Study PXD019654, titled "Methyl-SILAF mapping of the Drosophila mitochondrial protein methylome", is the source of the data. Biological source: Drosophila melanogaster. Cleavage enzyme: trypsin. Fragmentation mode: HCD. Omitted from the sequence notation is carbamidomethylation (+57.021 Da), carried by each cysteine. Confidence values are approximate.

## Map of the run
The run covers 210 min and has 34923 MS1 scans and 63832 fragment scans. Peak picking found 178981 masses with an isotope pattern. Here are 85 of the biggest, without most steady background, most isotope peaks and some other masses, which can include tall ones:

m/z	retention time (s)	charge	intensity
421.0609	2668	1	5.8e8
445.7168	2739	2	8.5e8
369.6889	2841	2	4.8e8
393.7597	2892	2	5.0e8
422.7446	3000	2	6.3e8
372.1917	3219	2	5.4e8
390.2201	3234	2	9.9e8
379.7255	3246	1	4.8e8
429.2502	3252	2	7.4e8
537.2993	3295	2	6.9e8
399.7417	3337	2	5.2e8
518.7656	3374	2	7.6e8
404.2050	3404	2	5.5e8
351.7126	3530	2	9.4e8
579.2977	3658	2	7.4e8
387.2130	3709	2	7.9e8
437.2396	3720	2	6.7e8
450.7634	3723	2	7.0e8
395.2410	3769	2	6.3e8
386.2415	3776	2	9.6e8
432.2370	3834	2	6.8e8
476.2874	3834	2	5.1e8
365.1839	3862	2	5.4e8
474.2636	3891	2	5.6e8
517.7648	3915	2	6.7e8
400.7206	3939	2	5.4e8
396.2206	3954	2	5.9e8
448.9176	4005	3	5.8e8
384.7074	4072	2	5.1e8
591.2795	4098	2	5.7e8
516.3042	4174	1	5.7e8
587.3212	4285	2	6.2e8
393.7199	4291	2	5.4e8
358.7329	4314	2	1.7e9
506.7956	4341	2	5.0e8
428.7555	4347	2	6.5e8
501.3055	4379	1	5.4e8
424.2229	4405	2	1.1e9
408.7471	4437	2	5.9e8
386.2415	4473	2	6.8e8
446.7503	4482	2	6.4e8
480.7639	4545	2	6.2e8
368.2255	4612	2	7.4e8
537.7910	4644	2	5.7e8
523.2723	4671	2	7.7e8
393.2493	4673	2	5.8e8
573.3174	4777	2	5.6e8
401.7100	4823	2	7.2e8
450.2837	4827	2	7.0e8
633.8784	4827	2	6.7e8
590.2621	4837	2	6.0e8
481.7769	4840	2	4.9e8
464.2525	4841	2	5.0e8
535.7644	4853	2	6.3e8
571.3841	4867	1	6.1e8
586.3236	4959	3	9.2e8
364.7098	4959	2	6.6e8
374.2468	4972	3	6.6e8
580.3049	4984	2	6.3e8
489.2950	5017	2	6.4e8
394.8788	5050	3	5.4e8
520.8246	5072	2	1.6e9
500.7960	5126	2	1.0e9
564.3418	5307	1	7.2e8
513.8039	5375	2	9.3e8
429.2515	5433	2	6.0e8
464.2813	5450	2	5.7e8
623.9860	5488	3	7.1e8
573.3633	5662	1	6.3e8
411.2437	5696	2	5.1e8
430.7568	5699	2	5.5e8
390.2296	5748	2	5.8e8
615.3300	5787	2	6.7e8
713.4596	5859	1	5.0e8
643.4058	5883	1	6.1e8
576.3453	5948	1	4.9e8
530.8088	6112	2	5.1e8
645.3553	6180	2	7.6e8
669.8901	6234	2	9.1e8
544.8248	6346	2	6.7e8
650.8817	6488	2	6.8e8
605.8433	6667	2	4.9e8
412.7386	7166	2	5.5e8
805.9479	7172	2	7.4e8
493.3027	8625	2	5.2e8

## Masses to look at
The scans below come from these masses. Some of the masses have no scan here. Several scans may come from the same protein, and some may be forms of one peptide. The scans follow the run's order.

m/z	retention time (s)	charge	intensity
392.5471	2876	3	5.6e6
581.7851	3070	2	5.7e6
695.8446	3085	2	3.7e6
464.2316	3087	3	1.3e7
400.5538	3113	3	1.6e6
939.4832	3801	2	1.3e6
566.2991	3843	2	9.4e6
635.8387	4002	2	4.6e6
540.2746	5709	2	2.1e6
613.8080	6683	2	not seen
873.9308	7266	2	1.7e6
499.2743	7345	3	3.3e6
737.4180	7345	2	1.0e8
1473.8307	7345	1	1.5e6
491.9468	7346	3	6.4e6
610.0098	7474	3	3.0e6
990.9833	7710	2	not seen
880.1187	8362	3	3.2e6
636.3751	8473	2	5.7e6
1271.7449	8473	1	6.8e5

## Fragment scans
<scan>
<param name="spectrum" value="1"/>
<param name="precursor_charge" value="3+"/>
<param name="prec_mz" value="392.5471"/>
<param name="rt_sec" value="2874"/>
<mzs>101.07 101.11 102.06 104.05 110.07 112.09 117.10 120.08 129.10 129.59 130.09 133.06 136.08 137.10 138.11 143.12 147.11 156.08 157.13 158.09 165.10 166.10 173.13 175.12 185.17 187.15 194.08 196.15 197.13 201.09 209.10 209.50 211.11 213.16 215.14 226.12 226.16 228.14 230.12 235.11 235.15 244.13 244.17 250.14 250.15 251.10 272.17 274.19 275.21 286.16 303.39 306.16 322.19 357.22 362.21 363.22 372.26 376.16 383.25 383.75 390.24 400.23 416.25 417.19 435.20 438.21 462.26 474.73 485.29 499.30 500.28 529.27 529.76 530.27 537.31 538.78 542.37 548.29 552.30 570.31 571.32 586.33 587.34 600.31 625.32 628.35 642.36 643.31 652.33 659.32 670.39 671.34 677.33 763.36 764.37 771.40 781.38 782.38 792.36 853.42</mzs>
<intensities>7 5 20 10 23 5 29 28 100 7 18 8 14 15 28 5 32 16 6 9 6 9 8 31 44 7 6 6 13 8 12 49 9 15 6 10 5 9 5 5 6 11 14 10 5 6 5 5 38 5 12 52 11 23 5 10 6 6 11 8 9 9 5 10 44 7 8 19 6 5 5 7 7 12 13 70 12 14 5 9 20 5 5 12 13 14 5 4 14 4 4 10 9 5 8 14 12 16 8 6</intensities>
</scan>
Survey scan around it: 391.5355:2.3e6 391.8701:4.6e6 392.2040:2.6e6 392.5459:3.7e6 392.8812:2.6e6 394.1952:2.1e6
Putative peptide: VKRDEIEMR - 99%
Peaks accounted for: 101.11 -> K immonium, 102.06 -> E immonium, 104.05 -> M immonium, 112.09 -> R-17 immonium, 158.09 -> y1-17, 175.12 -> y1, 250.15 -> b4(2+), 306.16 -> y2, 362.21 -> b6-18(2+), 400.23 -> int KRD, 417.19 -> y3-18, 435.20 -> y3, 474.73 -> y7(2+), 499.30 -> b4, 538.78 -> y8(2+), 548.29 -> y4, 628.35 -> b5, 659.32 -> y5-18, 677.33 -> y5, 792.36 -> y6

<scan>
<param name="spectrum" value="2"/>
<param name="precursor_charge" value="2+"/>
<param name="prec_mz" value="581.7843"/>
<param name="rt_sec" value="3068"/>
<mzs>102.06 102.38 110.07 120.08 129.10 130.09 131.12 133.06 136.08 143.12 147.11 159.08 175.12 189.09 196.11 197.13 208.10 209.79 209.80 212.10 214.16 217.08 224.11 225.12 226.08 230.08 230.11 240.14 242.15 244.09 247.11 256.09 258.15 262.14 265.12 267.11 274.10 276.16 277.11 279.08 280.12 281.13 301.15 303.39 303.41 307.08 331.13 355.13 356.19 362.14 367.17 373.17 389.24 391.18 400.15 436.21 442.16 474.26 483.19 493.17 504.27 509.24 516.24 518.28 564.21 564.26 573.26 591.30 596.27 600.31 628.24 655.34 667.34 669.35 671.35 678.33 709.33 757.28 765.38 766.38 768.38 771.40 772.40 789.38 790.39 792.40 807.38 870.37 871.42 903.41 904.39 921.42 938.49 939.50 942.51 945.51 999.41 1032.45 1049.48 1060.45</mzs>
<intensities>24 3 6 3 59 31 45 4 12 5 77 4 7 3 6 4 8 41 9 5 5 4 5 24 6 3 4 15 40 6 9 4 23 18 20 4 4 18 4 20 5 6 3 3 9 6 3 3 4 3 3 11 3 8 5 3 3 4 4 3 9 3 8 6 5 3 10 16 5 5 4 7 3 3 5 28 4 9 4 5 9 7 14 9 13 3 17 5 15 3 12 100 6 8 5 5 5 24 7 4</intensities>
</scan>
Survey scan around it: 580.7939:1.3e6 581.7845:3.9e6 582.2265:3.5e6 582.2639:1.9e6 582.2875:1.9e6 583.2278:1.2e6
Putative peptide: LQNESSLEDK - 99%
Peaks accounted for: 102.06 -> E immonium, 129.10 -> y1-18, 130.09 -> y1-17, 147.11 -> y1, 189.09 -> int ES-28, 214.16 -> a2, 217.08 -> int ES, 225.12 -> b2-17, 226.08 -> int NE-18, 242.15 -> b2, 244.09 -> int NE, 262.14 -> y2, 331.13 -> int NES, 356.19 -> b3, 373.17 -> y3-18, 391.18 -> y3, 504.27 -> y4, 516.24 -> y9-18(2+), 591.30 -> y5, 678.33 -> y6, 807.38 -> y7, 903.41 -> y8-18, 904.39 -> y8-17, 921.42 -> y8, 1032.45 -> y9-17, 1049.48 -> y9

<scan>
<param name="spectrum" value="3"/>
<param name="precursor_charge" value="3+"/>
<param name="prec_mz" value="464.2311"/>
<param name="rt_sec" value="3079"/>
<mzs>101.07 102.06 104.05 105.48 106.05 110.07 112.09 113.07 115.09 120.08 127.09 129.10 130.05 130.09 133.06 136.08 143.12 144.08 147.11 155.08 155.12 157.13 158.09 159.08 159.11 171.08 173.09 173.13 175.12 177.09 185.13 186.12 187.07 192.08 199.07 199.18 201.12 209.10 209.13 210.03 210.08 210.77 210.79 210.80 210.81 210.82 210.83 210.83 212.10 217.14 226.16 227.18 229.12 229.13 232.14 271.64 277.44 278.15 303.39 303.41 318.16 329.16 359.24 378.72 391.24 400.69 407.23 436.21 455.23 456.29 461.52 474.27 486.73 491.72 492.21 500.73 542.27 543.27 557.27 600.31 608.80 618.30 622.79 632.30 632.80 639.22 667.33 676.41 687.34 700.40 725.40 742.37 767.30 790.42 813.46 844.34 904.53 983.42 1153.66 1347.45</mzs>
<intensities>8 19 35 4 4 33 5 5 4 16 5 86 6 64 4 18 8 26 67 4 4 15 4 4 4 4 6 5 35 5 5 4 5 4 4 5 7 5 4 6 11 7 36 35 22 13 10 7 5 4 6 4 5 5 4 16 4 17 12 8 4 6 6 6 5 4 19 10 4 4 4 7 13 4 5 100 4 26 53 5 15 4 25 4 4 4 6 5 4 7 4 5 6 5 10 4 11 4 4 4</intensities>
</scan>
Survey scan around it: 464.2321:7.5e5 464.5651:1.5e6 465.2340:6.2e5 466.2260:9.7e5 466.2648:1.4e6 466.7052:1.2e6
Putative peptide: RNRDEEAELMK - 99%
Peaks accounted for: 102.06 -> E immonium, 104.05 -> M immonium, 112.09 -> R-17 immonium, 129.10 -> y1-18, 130.09 -> y1-17, 147.11 -> y1, 271.64 -> b4(2+), 278.15 -> y2, 391.24 -> y3, 400.69 -> b6(2+), 436.21 -> b7(2+), 491.72 -> b8-18(2+), 492.21 -> b8-17(2+), 500.73 -> b8(2+), 557.27 -> b9(2+), 622.79 -> b10(2+), 983.42 -> b8-17

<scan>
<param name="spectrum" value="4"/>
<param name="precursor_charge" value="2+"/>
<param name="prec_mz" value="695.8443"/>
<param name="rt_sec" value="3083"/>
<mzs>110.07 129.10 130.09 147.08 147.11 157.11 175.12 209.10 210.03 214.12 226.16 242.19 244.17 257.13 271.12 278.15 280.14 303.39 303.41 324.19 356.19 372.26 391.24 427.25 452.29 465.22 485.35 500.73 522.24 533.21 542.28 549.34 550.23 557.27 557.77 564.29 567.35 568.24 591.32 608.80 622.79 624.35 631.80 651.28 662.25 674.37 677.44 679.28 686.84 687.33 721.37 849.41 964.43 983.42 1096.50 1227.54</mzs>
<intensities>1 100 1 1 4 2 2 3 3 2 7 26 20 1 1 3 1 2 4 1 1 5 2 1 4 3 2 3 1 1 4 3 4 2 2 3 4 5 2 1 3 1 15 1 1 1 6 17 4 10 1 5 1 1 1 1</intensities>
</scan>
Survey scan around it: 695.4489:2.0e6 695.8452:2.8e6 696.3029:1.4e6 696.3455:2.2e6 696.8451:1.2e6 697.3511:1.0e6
The same neutral mass as scan 3, in a different charge state and at about the same time. Shared peaks include that scan's b8(2+), b9(2+), b10(2+), y1, y2 and y3.
Putative peptide: RNRDEEAELMK - 99%
Peaks accounted for: 129.10 -> y1-18, 130.09 -> y1-17, 147.11 -> y1, 278.15 -> y2, 391.24 -> y3, 427.25 -> b3, 500.73 -> b8(2+), 542.28 -> b4, 557.27 -> b9(2+), 557.77 -> b9(2+) isotope, 591.32 -> y5, 622.79 -> b10(2+), 686.84 -> prec-18(2+), 687.33 -> prec-17(2+), 849.41 -> y7, 964.43 -> y8, 983.42 -> b8-17, 1096.50 -> b9-17

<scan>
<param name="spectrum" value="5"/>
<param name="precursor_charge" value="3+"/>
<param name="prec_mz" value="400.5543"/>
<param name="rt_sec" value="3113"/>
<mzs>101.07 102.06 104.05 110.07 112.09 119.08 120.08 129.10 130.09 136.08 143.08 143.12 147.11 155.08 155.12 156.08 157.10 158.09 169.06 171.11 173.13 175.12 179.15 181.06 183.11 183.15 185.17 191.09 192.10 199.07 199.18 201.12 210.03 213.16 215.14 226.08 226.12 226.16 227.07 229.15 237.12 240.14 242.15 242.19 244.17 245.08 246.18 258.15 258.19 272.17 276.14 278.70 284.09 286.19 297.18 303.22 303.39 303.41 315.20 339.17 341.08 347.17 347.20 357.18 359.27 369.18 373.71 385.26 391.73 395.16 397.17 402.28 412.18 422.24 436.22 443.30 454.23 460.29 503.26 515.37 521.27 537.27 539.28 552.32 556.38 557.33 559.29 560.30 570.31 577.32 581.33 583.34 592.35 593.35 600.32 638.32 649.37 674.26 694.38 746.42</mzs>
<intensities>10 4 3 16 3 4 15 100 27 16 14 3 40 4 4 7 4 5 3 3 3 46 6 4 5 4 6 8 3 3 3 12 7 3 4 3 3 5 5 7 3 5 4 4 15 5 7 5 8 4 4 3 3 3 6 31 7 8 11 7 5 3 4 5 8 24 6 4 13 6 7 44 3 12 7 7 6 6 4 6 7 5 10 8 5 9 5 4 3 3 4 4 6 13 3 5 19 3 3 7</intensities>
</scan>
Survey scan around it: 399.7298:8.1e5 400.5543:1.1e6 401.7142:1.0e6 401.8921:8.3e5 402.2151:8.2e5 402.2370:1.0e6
Putative peptide: QDLPPPGGYKK - 99%
Peaks accounted for: 101.07 -> a1, 129.10 -> y1-18, 130.09 -> y1-17, 136.08 -> Y immonium, 147.11 -> y1, 226.08 -> b2-18, 227.07 -> b2-17, 339.17 -> b3-18, 357.18 -> b3, 373.71 -> y7(2+), 422.24 -> y8(2+), 436.22 -> b4-18, 454.23 -> b4, 503.26 -> int PGGYK, 552.32 -> y5, 600.32 -> int PPGGYK, 649.37 -> y6, 746.42 -> y7

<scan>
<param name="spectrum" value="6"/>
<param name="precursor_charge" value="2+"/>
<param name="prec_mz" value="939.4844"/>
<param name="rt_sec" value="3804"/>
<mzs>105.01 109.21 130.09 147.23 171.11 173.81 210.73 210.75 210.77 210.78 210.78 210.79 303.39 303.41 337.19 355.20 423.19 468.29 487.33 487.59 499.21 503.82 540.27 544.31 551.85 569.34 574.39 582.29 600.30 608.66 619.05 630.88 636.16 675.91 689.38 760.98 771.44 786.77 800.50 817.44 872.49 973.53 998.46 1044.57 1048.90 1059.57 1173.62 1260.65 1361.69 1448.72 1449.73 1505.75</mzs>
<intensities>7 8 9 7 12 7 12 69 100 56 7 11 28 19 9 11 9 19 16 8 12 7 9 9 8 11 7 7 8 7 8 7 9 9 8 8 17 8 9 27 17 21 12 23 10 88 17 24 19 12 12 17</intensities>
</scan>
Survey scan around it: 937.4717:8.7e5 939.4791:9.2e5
Putative peptide: AVTTGSTSEATTTTTPVPR - 99%
Peaks accounted for: 171.11 -> b2, 355.20 -> b4-18, 468.29 -> y4, 569.34 -> y5, 600.30 -> b7-18, 771.44 -> y7, 872.49 -> y8, 973.53 -> y9, 1044.57 -> y10, 1173.62 -> y11, 1260.65 -> y12, 1361.69 -> y13, 1448.72 -> y14, 1449.73 -> y14 isotope, 1505.75 -> y15

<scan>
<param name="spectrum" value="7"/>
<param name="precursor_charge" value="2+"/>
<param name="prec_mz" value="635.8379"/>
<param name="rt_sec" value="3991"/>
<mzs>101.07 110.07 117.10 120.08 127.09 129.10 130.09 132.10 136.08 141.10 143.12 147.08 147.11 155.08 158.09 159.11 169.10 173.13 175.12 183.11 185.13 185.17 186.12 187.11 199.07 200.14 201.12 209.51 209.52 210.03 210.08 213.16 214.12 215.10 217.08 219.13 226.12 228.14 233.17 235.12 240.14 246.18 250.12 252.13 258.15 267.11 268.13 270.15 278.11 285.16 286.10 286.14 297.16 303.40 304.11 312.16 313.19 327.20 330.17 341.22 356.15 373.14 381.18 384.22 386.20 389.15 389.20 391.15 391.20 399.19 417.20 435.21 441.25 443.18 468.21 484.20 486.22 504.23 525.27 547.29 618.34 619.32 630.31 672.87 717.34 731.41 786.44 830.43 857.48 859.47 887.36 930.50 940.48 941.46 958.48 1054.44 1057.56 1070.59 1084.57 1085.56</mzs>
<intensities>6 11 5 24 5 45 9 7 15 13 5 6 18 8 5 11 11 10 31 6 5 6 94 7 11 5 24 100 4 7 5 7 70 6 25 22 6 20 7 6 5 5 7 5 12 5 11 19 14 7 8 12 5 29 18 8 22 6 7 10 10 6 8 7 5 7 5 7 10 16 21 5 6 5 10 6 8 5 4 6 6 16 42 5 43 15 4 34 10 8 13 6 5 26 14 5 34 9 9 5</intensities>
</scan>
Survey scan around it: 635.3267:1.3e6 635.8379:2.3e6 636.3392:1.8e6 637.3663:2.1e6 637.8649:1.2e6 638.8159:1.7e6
Putative peptide: NVVQLSPEEQK - 99%
Peaks accounted for: 101.07 -> Q immonium, 129.10 -> y1-18, 130.09 -> y1-17, 147.11 -> y1, 186.12 -> a2, 214.12 -> b2, 258.15 -> y2-17, 313.19 -> b3, 327.20 -> int VVQ, 341.22 -> int VQL, 356.15 -> int PEE, 386.20 -> y3-18, 441.25 -> b4, 443.18 -> int SPEE, 484.20 -> int PEEQ, 630.31 -> y5, 717.34 -> y6, 830.43 -> y7, 940.48 -> y8-18, 941.46 -> y8-17, 958.48 -> y8, 1057.56 -> y9

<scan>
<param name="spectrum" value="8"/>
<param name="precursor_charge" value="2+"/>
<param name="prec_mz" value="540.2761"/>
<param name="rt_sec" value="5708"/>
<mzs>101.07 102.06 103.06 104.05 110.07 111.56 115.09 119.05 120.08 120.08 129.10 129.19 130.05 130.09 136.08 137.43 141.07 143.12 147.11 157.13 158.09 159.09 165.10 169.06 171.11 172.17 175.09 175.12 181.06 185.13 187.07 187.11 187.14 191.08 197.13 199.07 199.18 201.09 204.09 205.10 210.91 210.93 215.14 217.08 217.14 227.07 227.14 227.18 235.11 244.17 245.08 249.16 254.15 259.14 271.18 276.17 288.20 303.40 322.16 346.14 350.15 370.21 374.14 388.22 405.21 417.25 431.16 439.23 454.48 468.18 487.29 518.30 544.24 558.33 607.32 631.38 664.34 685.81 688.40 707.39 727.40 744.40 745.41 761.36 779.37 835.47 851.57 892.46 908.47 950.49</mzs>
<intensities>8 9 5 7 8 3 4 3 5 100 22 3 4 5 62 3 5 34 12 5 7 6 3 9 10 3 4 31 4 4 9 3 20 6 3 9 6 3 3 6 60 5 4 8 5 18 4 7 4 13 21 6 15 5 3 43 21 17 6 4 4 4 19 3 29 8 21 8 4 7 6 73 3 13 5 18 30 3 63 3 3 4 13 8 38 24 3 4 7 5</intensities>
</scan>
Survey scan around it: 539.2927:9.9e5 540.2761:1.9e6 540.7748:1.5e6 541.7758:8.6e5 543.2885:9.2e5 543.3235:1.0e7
Putative peptide: EDFGLIETR - 99%
Peaks accounted for: 102.06 -> a1, 120.08 -> F immonium, 143.12 -> int GL-28, 158.09 -> y1-17, 171.11 -> int GL, 175.12 -> y1, 199.18 -> int LI-28, 205.10 -> int FG, 217.08 -> a2, 227.07 -> b2-18, 227.18 -> int LI, 245.08 -> b2, 259.14 -> y2-17, 276.17 -> y2, 374.14 -> b3-18, 405.21 -> y3, 431.16 -> b4-18, 518.30 -> y4, 544.24 -> b5-18, 631.38 -> y5, 688.40 -> y6, 835.47 -> y7

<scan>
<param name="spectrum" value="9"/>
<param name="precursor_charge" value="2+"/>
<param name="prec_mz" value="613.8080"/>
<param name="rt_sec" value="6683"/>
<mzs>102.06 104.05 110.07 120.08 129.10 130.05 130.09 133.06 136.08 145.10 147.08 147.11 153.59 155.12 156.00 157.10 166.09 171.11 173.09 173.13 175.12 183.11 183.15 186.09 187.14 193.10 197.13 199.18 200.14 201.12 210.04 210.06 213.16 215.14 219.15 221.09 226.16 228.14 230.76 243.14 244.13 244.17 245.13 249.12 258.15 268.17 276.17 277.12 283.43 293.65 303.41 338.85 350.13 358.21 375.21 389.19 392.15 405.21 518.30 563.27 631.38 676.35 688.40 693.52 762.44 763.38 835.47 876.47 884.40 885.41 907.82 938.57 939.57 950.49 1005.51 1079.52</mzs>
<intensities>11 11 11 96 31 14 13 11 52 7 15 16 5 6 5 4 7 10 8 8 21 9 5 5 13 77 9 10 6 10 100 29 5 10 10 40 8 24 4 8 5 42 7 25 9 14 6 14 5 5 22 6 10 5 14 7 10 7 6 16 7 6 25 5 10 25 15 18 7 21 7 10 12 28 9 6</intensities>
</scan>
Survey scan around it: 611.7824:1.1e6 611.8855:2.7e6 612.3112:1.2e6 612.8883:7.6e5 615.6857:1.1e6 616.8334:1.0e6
Relative to scan 8, the neutral mass is about 147.06 Da heavier. The peaks in common include scan 8's y1, y2, y3, y4, y5, y6 and y7. Shifted by that mass: scan 8's b2 to 392.15 (b3 here).
Putative peptide: FEDFGLIETR - 99%
Peaks accounted for: 102.06 -> E immonium, 120.08 -> F immonium, 175.12 -> y1, 249.12 -> a2, 276.17 -> y2, 277.12 -> b2, 392.15 -> b3, 405.21 -> y3, 518.30 -> y4, 631.38 -> y5, 688.40 -> y6, 835.47 -> y7, 950.49 -> y8

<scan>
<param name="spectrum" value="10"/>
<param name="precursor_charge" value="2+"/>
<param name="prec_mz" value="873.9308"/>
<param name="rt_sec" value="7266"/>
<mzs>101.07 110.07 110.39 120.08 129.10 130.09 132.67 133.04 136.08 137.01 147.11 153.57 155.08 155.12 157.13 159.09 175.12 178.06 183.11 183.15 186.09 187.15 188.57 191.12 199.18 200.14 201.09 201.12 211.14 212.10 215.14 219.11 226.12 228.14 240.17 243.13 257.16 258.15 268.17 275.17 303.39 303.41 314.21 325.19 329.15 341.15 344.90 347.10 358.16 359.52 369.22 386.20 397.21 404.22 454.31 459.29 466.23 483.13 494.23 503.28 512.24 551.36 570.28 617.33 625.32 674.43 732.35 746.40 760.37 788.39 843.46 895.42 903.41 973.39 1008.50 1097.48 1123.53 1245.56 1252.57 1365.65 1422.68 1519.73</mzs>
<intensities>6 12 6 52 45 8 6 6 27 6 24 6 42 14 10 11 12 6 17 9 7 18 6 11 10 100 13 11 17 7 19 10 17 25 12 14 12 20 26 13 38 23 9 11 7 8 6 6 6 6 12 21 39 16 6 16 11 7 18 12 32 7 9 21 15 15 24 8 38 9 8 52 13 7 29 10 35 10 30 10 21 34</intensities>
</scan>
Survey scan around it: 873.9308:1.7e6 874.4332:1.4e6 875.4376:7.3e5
Putative peptide: NLPGLEDIYDNVEQK - 99%
Peaks accounted for: 101.07 -> Q immonium, 129.10 -> y1-18, 130.09 -> y1-17, 136.08 -> Y immonium, 147.11 -> y1, 155.08 -> int PG, 183.15 -> int LP-28, 200.14 -> a2, 211.14 -> int LP, 215.14 -> int LE-28, 228.14 -> b2, 243.13 -> int LE, 257.16 -> y2-18, 258.15 -> y2-17, 268.17 -> int LPG, 275.17 -> y2, 325.19 -> b3, 358.16 -> int LED, 386.20 -> y3-18, 397.21 -> int PGLE, 404.22 -> y3, 503.28 -> y4, 512.24 -> int PGLED, 617.33 -> y5, 625.32 -> int PGLEDI, 732.35 -> y6, 760.37 -> y13(2+), 895.42 -> y7, 1008.50 -> y8, 1123.53 -> y9, 1252.57 -> y10, 1365.65 -> y11, 1422.68 -> y12, 1519.73 -> y13

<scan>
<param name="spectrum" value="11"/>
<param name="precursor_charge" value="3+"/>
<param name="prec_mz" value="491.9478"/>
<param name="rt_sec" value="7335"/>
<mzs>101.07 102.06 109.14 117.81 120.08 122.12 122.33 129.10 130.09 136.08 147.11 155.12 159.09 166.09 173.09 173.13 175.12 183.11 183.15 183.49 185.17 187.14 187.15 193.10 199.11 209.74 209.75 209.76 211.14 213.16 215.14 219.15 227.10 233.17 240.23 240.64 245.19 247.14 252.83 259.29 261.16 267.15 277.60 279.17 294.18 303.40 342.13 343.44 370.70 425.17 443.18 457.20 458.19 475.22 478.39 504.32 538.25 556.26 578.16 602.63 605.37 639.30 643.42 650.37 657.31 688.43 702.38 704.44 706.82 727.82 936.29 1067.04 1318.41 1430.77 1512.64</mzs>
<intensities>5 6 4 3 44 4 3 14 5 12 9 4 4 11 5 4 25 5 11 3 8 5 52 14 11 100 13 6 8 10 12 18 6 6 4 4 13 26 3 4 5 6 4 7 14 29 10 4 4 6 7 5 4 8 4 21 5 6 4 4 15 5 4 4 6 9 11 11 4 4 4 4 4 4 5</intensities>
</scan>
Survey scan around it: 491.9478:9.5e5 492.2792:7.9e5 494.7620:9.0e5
Putative peptide: TLPEDTLVTPIFK - 99%
Peaks accounted for: 102.06 -> E immonium, 120.08 -> F immonium, 129.10 -> y1-18, 130.09 -> y1-17, 147.11 -> y1, 187.15 -> a2, 215.14 -> b2, 294.18 -> y2, 342.13 -> int PED, 443.18 -> int PEDT, 504.32 -> y4, 538.25 -> b5-18, 556.26 -> b5, 605.37 -> y5, 639.30 -> b6-18, 657.31 -> b6, 704.44 -> y6

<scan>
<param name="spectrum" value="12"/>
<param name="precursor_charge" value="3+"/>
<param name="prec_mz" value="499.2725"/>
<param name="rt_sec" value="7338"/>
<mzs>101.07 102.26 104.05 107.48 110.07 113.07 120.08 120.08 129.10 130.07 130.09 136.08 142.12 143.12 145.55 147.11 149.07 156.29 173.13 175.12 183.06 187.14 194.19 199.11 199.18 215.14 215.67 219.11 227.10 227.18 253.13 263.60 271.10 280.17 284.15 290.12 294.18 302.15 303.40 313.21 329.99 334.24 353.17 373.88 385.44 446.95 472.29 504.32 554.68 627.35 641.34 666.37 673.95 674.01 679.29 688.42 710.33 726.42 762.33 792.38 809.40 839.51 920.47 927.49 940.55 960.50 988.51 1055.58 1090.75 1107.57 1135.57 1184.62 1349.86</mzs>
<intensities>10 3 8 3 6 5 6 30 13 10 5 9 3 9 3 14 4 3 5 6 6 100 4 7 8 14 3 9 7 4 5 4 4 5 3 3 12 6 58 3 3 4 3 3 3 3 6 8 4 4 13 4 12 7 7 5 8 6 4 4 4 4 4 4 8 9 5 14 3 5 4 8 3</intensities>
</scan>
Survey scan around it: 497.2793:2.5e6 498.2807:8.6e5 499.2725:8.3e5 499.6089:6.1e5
Putative peptide: unknown

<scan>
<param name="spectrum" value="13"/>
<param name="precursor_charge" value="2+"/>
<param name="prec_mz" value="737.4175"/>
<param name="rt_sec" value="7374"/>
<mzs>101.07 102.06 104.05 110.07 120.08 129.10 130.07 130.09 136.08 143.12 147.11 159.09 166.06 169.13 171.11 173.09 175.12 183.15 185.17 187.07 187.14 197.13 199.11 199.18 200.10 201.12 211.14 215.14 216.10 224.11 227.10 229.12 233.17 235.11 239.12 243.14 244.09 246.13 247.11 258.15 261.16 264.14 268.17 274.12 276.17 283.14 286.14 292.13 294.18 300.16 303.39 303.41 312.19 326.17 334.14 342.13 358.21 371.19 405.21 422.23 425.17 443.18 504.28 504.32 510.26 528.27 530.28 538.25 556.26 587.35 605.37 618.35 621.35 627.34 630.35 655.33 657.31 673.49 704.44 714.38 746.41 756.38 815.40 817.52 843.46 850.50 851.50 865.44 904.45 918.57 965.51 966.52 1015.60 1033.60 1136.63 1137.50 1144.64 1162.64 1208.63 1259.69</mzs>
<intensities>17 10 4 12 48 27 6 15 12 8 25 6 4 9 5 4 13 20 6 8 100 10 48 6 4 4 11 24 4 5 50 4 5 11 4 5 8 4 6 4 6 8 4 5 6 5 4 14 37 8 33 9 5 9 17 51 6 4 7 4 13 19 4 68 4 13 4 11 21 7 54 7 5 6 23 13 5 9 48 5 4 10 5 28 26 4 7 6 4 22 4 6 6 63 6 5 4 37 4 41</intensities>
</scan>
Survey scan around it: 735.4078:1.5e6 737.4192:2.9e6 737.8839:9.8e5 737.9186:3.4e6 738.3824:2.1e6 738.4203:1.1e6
The same neutral mass as scan 11, in a different charge state. Recurring here: that scan's b2, b5, b6, y1, y2, y4, y5 and y6.
Putative peptide: TLPEDTLVTPIFK - 99%
Peaks accounted for: 102.06 -> E immonium, 120.08 -> F immonium, 129.10 -> y1-18, 130.09 -> y1-17, 147.11 -> y1, 171.11 -> int TP-28, 183.15 -> int LP-28, 187.14 -> a2, 197.13 -> b2-18, 199.11 -> int TP, 201.12 -> int VT, 211.14 -> int LP, 215.14 -> b2, 227.10 -> int PE, 233.17 -> int IF-28, 261.16 -> int IF, 276.17 -> y2-18, 294.18 -> y2, 312.19 -> b3, 342.13 -> int PED, 358.21 -> int PIF, 443.18 -> int PEDT, 504.32 -> y4, 528.27 -> a5, 538.25 -> b5-18, 556.26 -> b5, 587.35 -> y5-18, 605.37 -> y5, 621.35 -> y11-18(2+), 630.35 -> y11(2+), 655.33 -> int PEDTLV, 657.31 -> b6, 704.44 -> y6, 817.52 -> y7, 918.57 -> y8, 1033.60 -> y9, 1144.64 -> y10-18, 1162.64 -> y10, 1259.69 -> y11

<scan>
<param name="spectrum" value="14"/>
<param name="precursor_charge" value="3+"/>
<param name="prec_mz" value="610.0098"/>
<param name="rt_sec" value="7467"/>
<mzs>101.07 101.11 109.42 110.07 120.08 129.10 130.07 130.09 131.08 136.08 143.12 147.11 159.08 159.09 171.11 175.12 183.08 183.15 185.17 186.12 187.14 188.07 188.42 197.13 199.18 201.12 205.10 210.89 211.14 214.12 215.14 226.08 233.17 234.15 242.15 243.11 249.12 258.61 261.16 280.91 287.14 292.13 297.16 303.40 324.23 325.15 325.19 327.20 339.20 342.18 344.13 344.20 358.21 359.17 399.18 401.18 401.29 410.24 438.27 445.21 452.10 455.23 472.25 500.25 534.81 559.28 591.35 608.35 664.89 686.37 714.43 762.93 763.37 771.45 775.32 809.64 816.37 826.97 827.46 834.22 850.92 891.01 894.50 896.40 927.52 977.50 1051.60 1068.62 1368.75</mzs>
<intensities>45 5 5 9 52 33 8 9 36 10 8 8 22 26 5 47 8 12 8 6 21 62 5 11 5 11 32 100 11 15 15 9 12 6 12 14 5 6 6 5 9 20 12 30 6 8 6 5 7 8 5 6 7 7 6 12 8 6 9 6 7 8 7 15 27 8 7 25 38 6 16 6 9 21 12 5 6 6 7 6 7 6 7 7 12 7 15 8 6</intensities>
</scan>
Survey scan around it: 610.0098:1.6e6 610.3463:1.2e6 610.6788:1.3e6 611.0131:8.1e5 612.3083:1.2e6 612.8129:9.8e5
Putative peptide: SAQNVIFPILVAERDR - 90%
Peaks accounted for: 101.07 -> Q immonium, 120.08 -> F immonium, 131.08 -> a2, 159.08 -> b2, 175.12 -> y1, 287.14 -> b3, 324.23 -> int PIL, 327.20 -> int NVI, 342.18 -> int QNV, 358.21 -> int IFP, 401.18 -> b4, 500.25 -> b5, 534.81 -> y9(2+), 608.35 -> y10(2+), 664.89 -> y11(2+), 714.43 -> y12(2+), 762.93 -> y13-17(2+), 771.45 -> y13(2+), 826.97 -> y14-17(2+), 827.46 -> y14-17(2+) isotope, 1051.60 -> y9-17, 1068.62 -> y9

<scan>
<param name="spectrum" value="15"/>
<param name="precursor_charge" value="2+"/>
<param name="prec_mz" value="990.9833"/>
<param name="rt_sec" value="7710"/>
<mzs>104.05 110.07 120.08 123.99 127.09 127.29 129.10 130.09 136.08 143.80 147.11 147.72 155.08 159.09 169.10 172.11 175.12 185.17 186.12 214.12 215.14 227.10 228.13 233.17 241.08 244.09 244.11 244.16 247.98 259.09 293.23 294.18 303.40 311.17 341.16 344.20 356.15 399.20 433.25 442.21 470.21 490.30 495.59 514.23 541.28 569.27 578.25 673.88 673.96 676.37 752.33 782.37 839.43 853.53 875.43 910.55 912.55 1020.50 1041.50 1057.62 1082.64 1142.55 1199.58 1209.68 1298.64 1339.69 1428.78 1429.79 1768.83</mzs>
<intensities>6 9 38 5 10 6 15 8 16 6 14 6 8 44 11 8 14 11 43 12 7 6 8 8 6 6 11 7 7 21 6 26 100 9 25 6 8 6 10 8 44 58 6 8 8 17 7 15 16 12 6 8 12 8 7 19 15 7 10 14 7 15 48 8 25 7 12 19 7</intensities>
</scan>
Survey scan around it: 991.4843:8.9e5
Putative peptide: NVPGWEVGTW[Oxidation]YGEPVFK - 90%
Peaks accounted for: 120.08 -> F immonium, 129.10 -> y1-18, 130.09 -> y1-17, 136.08 -> Y immonium, 147.11 -> y1, 159.09 -> W immonium, 186.12 -> a2, 214.12 -> b2, 294.18 -> y2, 311.17 -> b3, 341.16 -> int PGW, 344.20 -> int PVF, 470.21 -> int PGWE, 490.30 -> y4, 569.27 -> int PGWEV, 676.37 -> y6, 839.43 -> y7, 1041.50 -> y8, 1142.55 -> y9, 1199.58 -> y10, 1298.64 -> y11

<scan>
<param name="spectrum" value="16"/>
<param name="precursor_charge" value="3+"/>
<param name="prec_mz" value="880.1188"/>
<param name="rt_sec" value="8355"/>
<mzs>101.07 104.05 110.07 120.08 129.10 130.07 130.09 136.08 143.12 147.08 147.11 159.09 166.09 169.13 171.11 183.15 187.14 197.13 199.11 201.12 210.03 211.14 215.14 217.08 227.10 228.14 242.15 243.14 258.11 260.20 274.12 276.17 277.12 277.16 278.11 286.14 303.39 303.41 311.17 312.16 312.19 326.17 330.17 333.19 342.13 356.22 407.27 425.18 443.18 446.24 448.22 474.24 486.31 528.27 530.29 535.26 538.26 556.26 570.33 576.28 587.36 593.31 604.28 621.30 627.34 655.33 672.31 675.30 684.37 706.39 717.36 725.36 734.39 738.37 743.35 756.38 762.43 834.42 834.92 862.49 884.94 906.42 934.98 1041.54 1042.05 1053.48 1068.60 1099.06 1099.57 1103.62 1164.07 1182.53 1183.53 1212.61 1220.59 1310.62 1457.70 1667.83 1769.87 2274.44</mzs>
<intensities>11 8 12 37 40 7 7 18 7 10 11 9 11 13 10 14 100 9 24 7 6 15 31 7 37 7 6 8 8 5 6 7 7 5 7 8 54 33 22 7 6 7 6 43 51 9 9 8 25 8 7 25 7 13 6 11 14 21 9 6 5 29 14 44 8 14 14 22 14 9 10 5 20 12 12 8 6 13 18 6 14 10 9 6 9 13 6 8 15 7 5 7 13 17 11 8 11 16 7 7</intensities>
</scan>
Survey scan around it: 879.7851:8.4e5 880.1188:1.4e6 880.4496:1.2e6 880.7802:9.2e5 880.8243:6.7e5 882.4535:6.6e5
Putative peptide: TLPEDTLVTPIFKEFYAHSDWK picked at isotope +1 - 95%
Peaks accounted for: 110.07 -> H immonium, 120.08 -> F immonium, 129.10 -> y1-18, 130.09 -> y1-17, 136.08 -> Y immonium, 147.11 -> y1, 159.09 -> W immonium, 187.14 -> a2, 197.13 -> b2-18, 215.14 -> b2, 312.16 -> int DTL-18, 312.19 -> b3, 330.17 -> int DTL, 333.19 -> y2, 342.13 -> int PED, 443.18 -> int PEDT, 448.22 -> y3, 486.31 -> int PIFK, 528.27 -> a5, 535.26 -> y4, 538.26 -> b5-18, 556.26 -> b5, 655.33 -> int PEDTLV, 672.31 -> y5, 743.35 -> y6, 762.43 -> int PIFKEF, 834.42 -> y13(2+), 834.92 -> y13(2+) isotope, 884.94 -> y14(2+), 906.42 -> y7, 1041.54 -> y17(2+), 1053.48 -> y8, 1099.06 -> y18(2+), 1099.57 -> y18(2+) isotope, 1182.53 -> y9, 1183.53 -> y9 isotope, 1310.62 -> y10, 1457.70 -> y11, 1667.83 -> y13

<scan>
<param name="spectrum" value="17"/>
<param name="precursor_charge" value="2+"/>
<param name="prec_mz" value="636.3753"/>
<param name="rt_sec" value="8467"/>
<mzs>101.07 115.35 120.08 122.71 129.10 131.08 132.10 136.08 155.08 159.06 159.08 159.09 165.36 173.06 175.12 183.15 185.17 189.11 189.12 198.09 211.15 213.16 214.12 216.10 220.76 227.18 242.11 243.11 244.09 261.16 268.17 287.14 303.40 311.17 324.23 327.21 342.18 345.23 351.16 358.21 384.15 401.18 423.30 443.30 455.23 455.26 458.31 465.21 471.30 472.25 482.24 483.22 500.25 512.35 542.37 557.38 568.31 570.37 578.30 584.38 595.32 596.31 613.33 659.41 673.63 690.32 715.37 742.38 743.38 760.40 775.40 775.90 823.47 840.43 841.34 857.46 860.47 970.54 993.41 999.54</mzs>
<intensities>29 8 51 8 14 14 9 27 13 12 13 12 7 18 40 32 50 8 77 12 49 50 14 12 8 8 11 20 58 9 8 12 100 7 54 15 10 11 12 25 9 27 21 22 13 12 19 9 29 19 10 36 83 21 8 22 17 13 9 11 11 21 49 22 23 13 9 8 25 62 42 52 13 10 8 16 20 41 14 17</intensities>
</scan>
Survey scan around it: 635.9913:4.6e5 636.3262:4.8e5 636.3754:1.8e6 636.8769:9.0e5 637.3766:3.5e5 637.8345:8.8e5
Against scan 14, the neutral mass is about 556.27 Da lighter. Recurring here: that scan's b2, b3, b4 and b5. Moved by the same mass: that scan's y9 to 512.35 (y5 here).
Putative peptide: SAQNVIFPILVA - 99%
Peaks accounted for: 101.07 -> Q immonium, 120.08 -> F immonium, 131.08 -> a2, 159.08 -> b2, 189.12 -> y2, 287.14 -> b3, 324.23 -> int PIL, 327.21 -> int NVI, 342.18 -> int QNV, 358.21 -> int IFP, 384.15 -> b4-17, 401.18 -> b4, 423.30 -> int PILV, 455.26 -> int QNVI, 471.30 -> int IFPI, 472.25 -> a5, 482.24 -> b5-18, 483.22 -> b5-17, 500.25 -> b5, 512.35 -> y5, 595.32 -> b6-18, 596.31 -> b6-17, 613.33 -> b6, 659.41 -> y6, 743.38 -> b7-17, 760.40 -> b7, 840.43 -> b8-17, 857.46 -> b8, 970.54 -> b9

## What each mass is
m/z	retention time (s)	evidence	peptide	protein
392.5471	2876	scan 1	VKRDEIEMR	ND-B16.6
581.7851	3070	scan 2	LQNESSLEDK	FI16717p1 (H0RNF4)
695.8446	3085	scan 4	RNRDEEAELMK	ND-B16.6
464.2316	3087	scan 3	RNRDEEAELMK	ND-B16.6
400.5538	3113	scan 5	QDLPPPGGYKK	ND-B16.6
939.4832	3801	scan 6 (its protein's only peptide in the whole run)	AVTTGSTSEATTTTTPVPR	Tpc1 (rests on one peptide)
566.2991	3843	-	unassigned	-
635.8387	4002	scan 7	NVVQLSPEEQK	FI16717p1 (H0RNF4)
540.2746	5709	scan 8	EDFGLIETR	FI16717p1 (H0RNF4)
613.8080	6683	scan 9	FEDFGLIETR	FI16717p1 (H0RNF4)
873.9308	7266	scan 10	NLPGLEDIYDNVEQK	FI16717p1 (H0RNF4)
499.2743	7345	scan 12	unassigned	-
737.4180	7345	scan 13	TLPEDTLVTPIFK	ND-B16.6
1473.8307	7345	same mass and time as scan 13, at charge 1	TLPEDTLVTPIFK	ND-B16.6
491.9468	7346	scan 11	TLPEDTLVTPIFK	ND-B16.6
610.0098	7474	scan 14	SAQNVIFPILVAERDR	ND-B16.6
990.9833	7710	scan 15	NVPGWEVGTW[Oxidation]YGEPVFK	ND-B16.6
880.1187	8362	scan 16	TLPEDTLVTPIFKEFYAHSDWK picked at isotope +1	ND-B16.6
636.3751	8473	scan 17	SAQNVIFPILVA	ND-B16.6
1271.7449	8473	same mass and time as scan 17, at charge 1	SAQNVIFPILVA	ND-B16.6

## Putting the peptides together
- Scans 1, 3, 4, 5, 11, 13, 14, 15, 16 and 17: 8 peptides of NADH dehydrogenase [ubiquinone] 1 alpha subcomplex subunit 13 (ND-B16.6, Q9W402). These scans cover residues 12-22, 61-85 and 93-142 of its 154 residues.
- Scans 2, 7, 8, 9 and 10: 5 peptides of FI16717p1 (CG4957-RA, H0RNF4). These scans cover residues 152-161, 167-176, 233-243 and 254-268 of its 268 residues.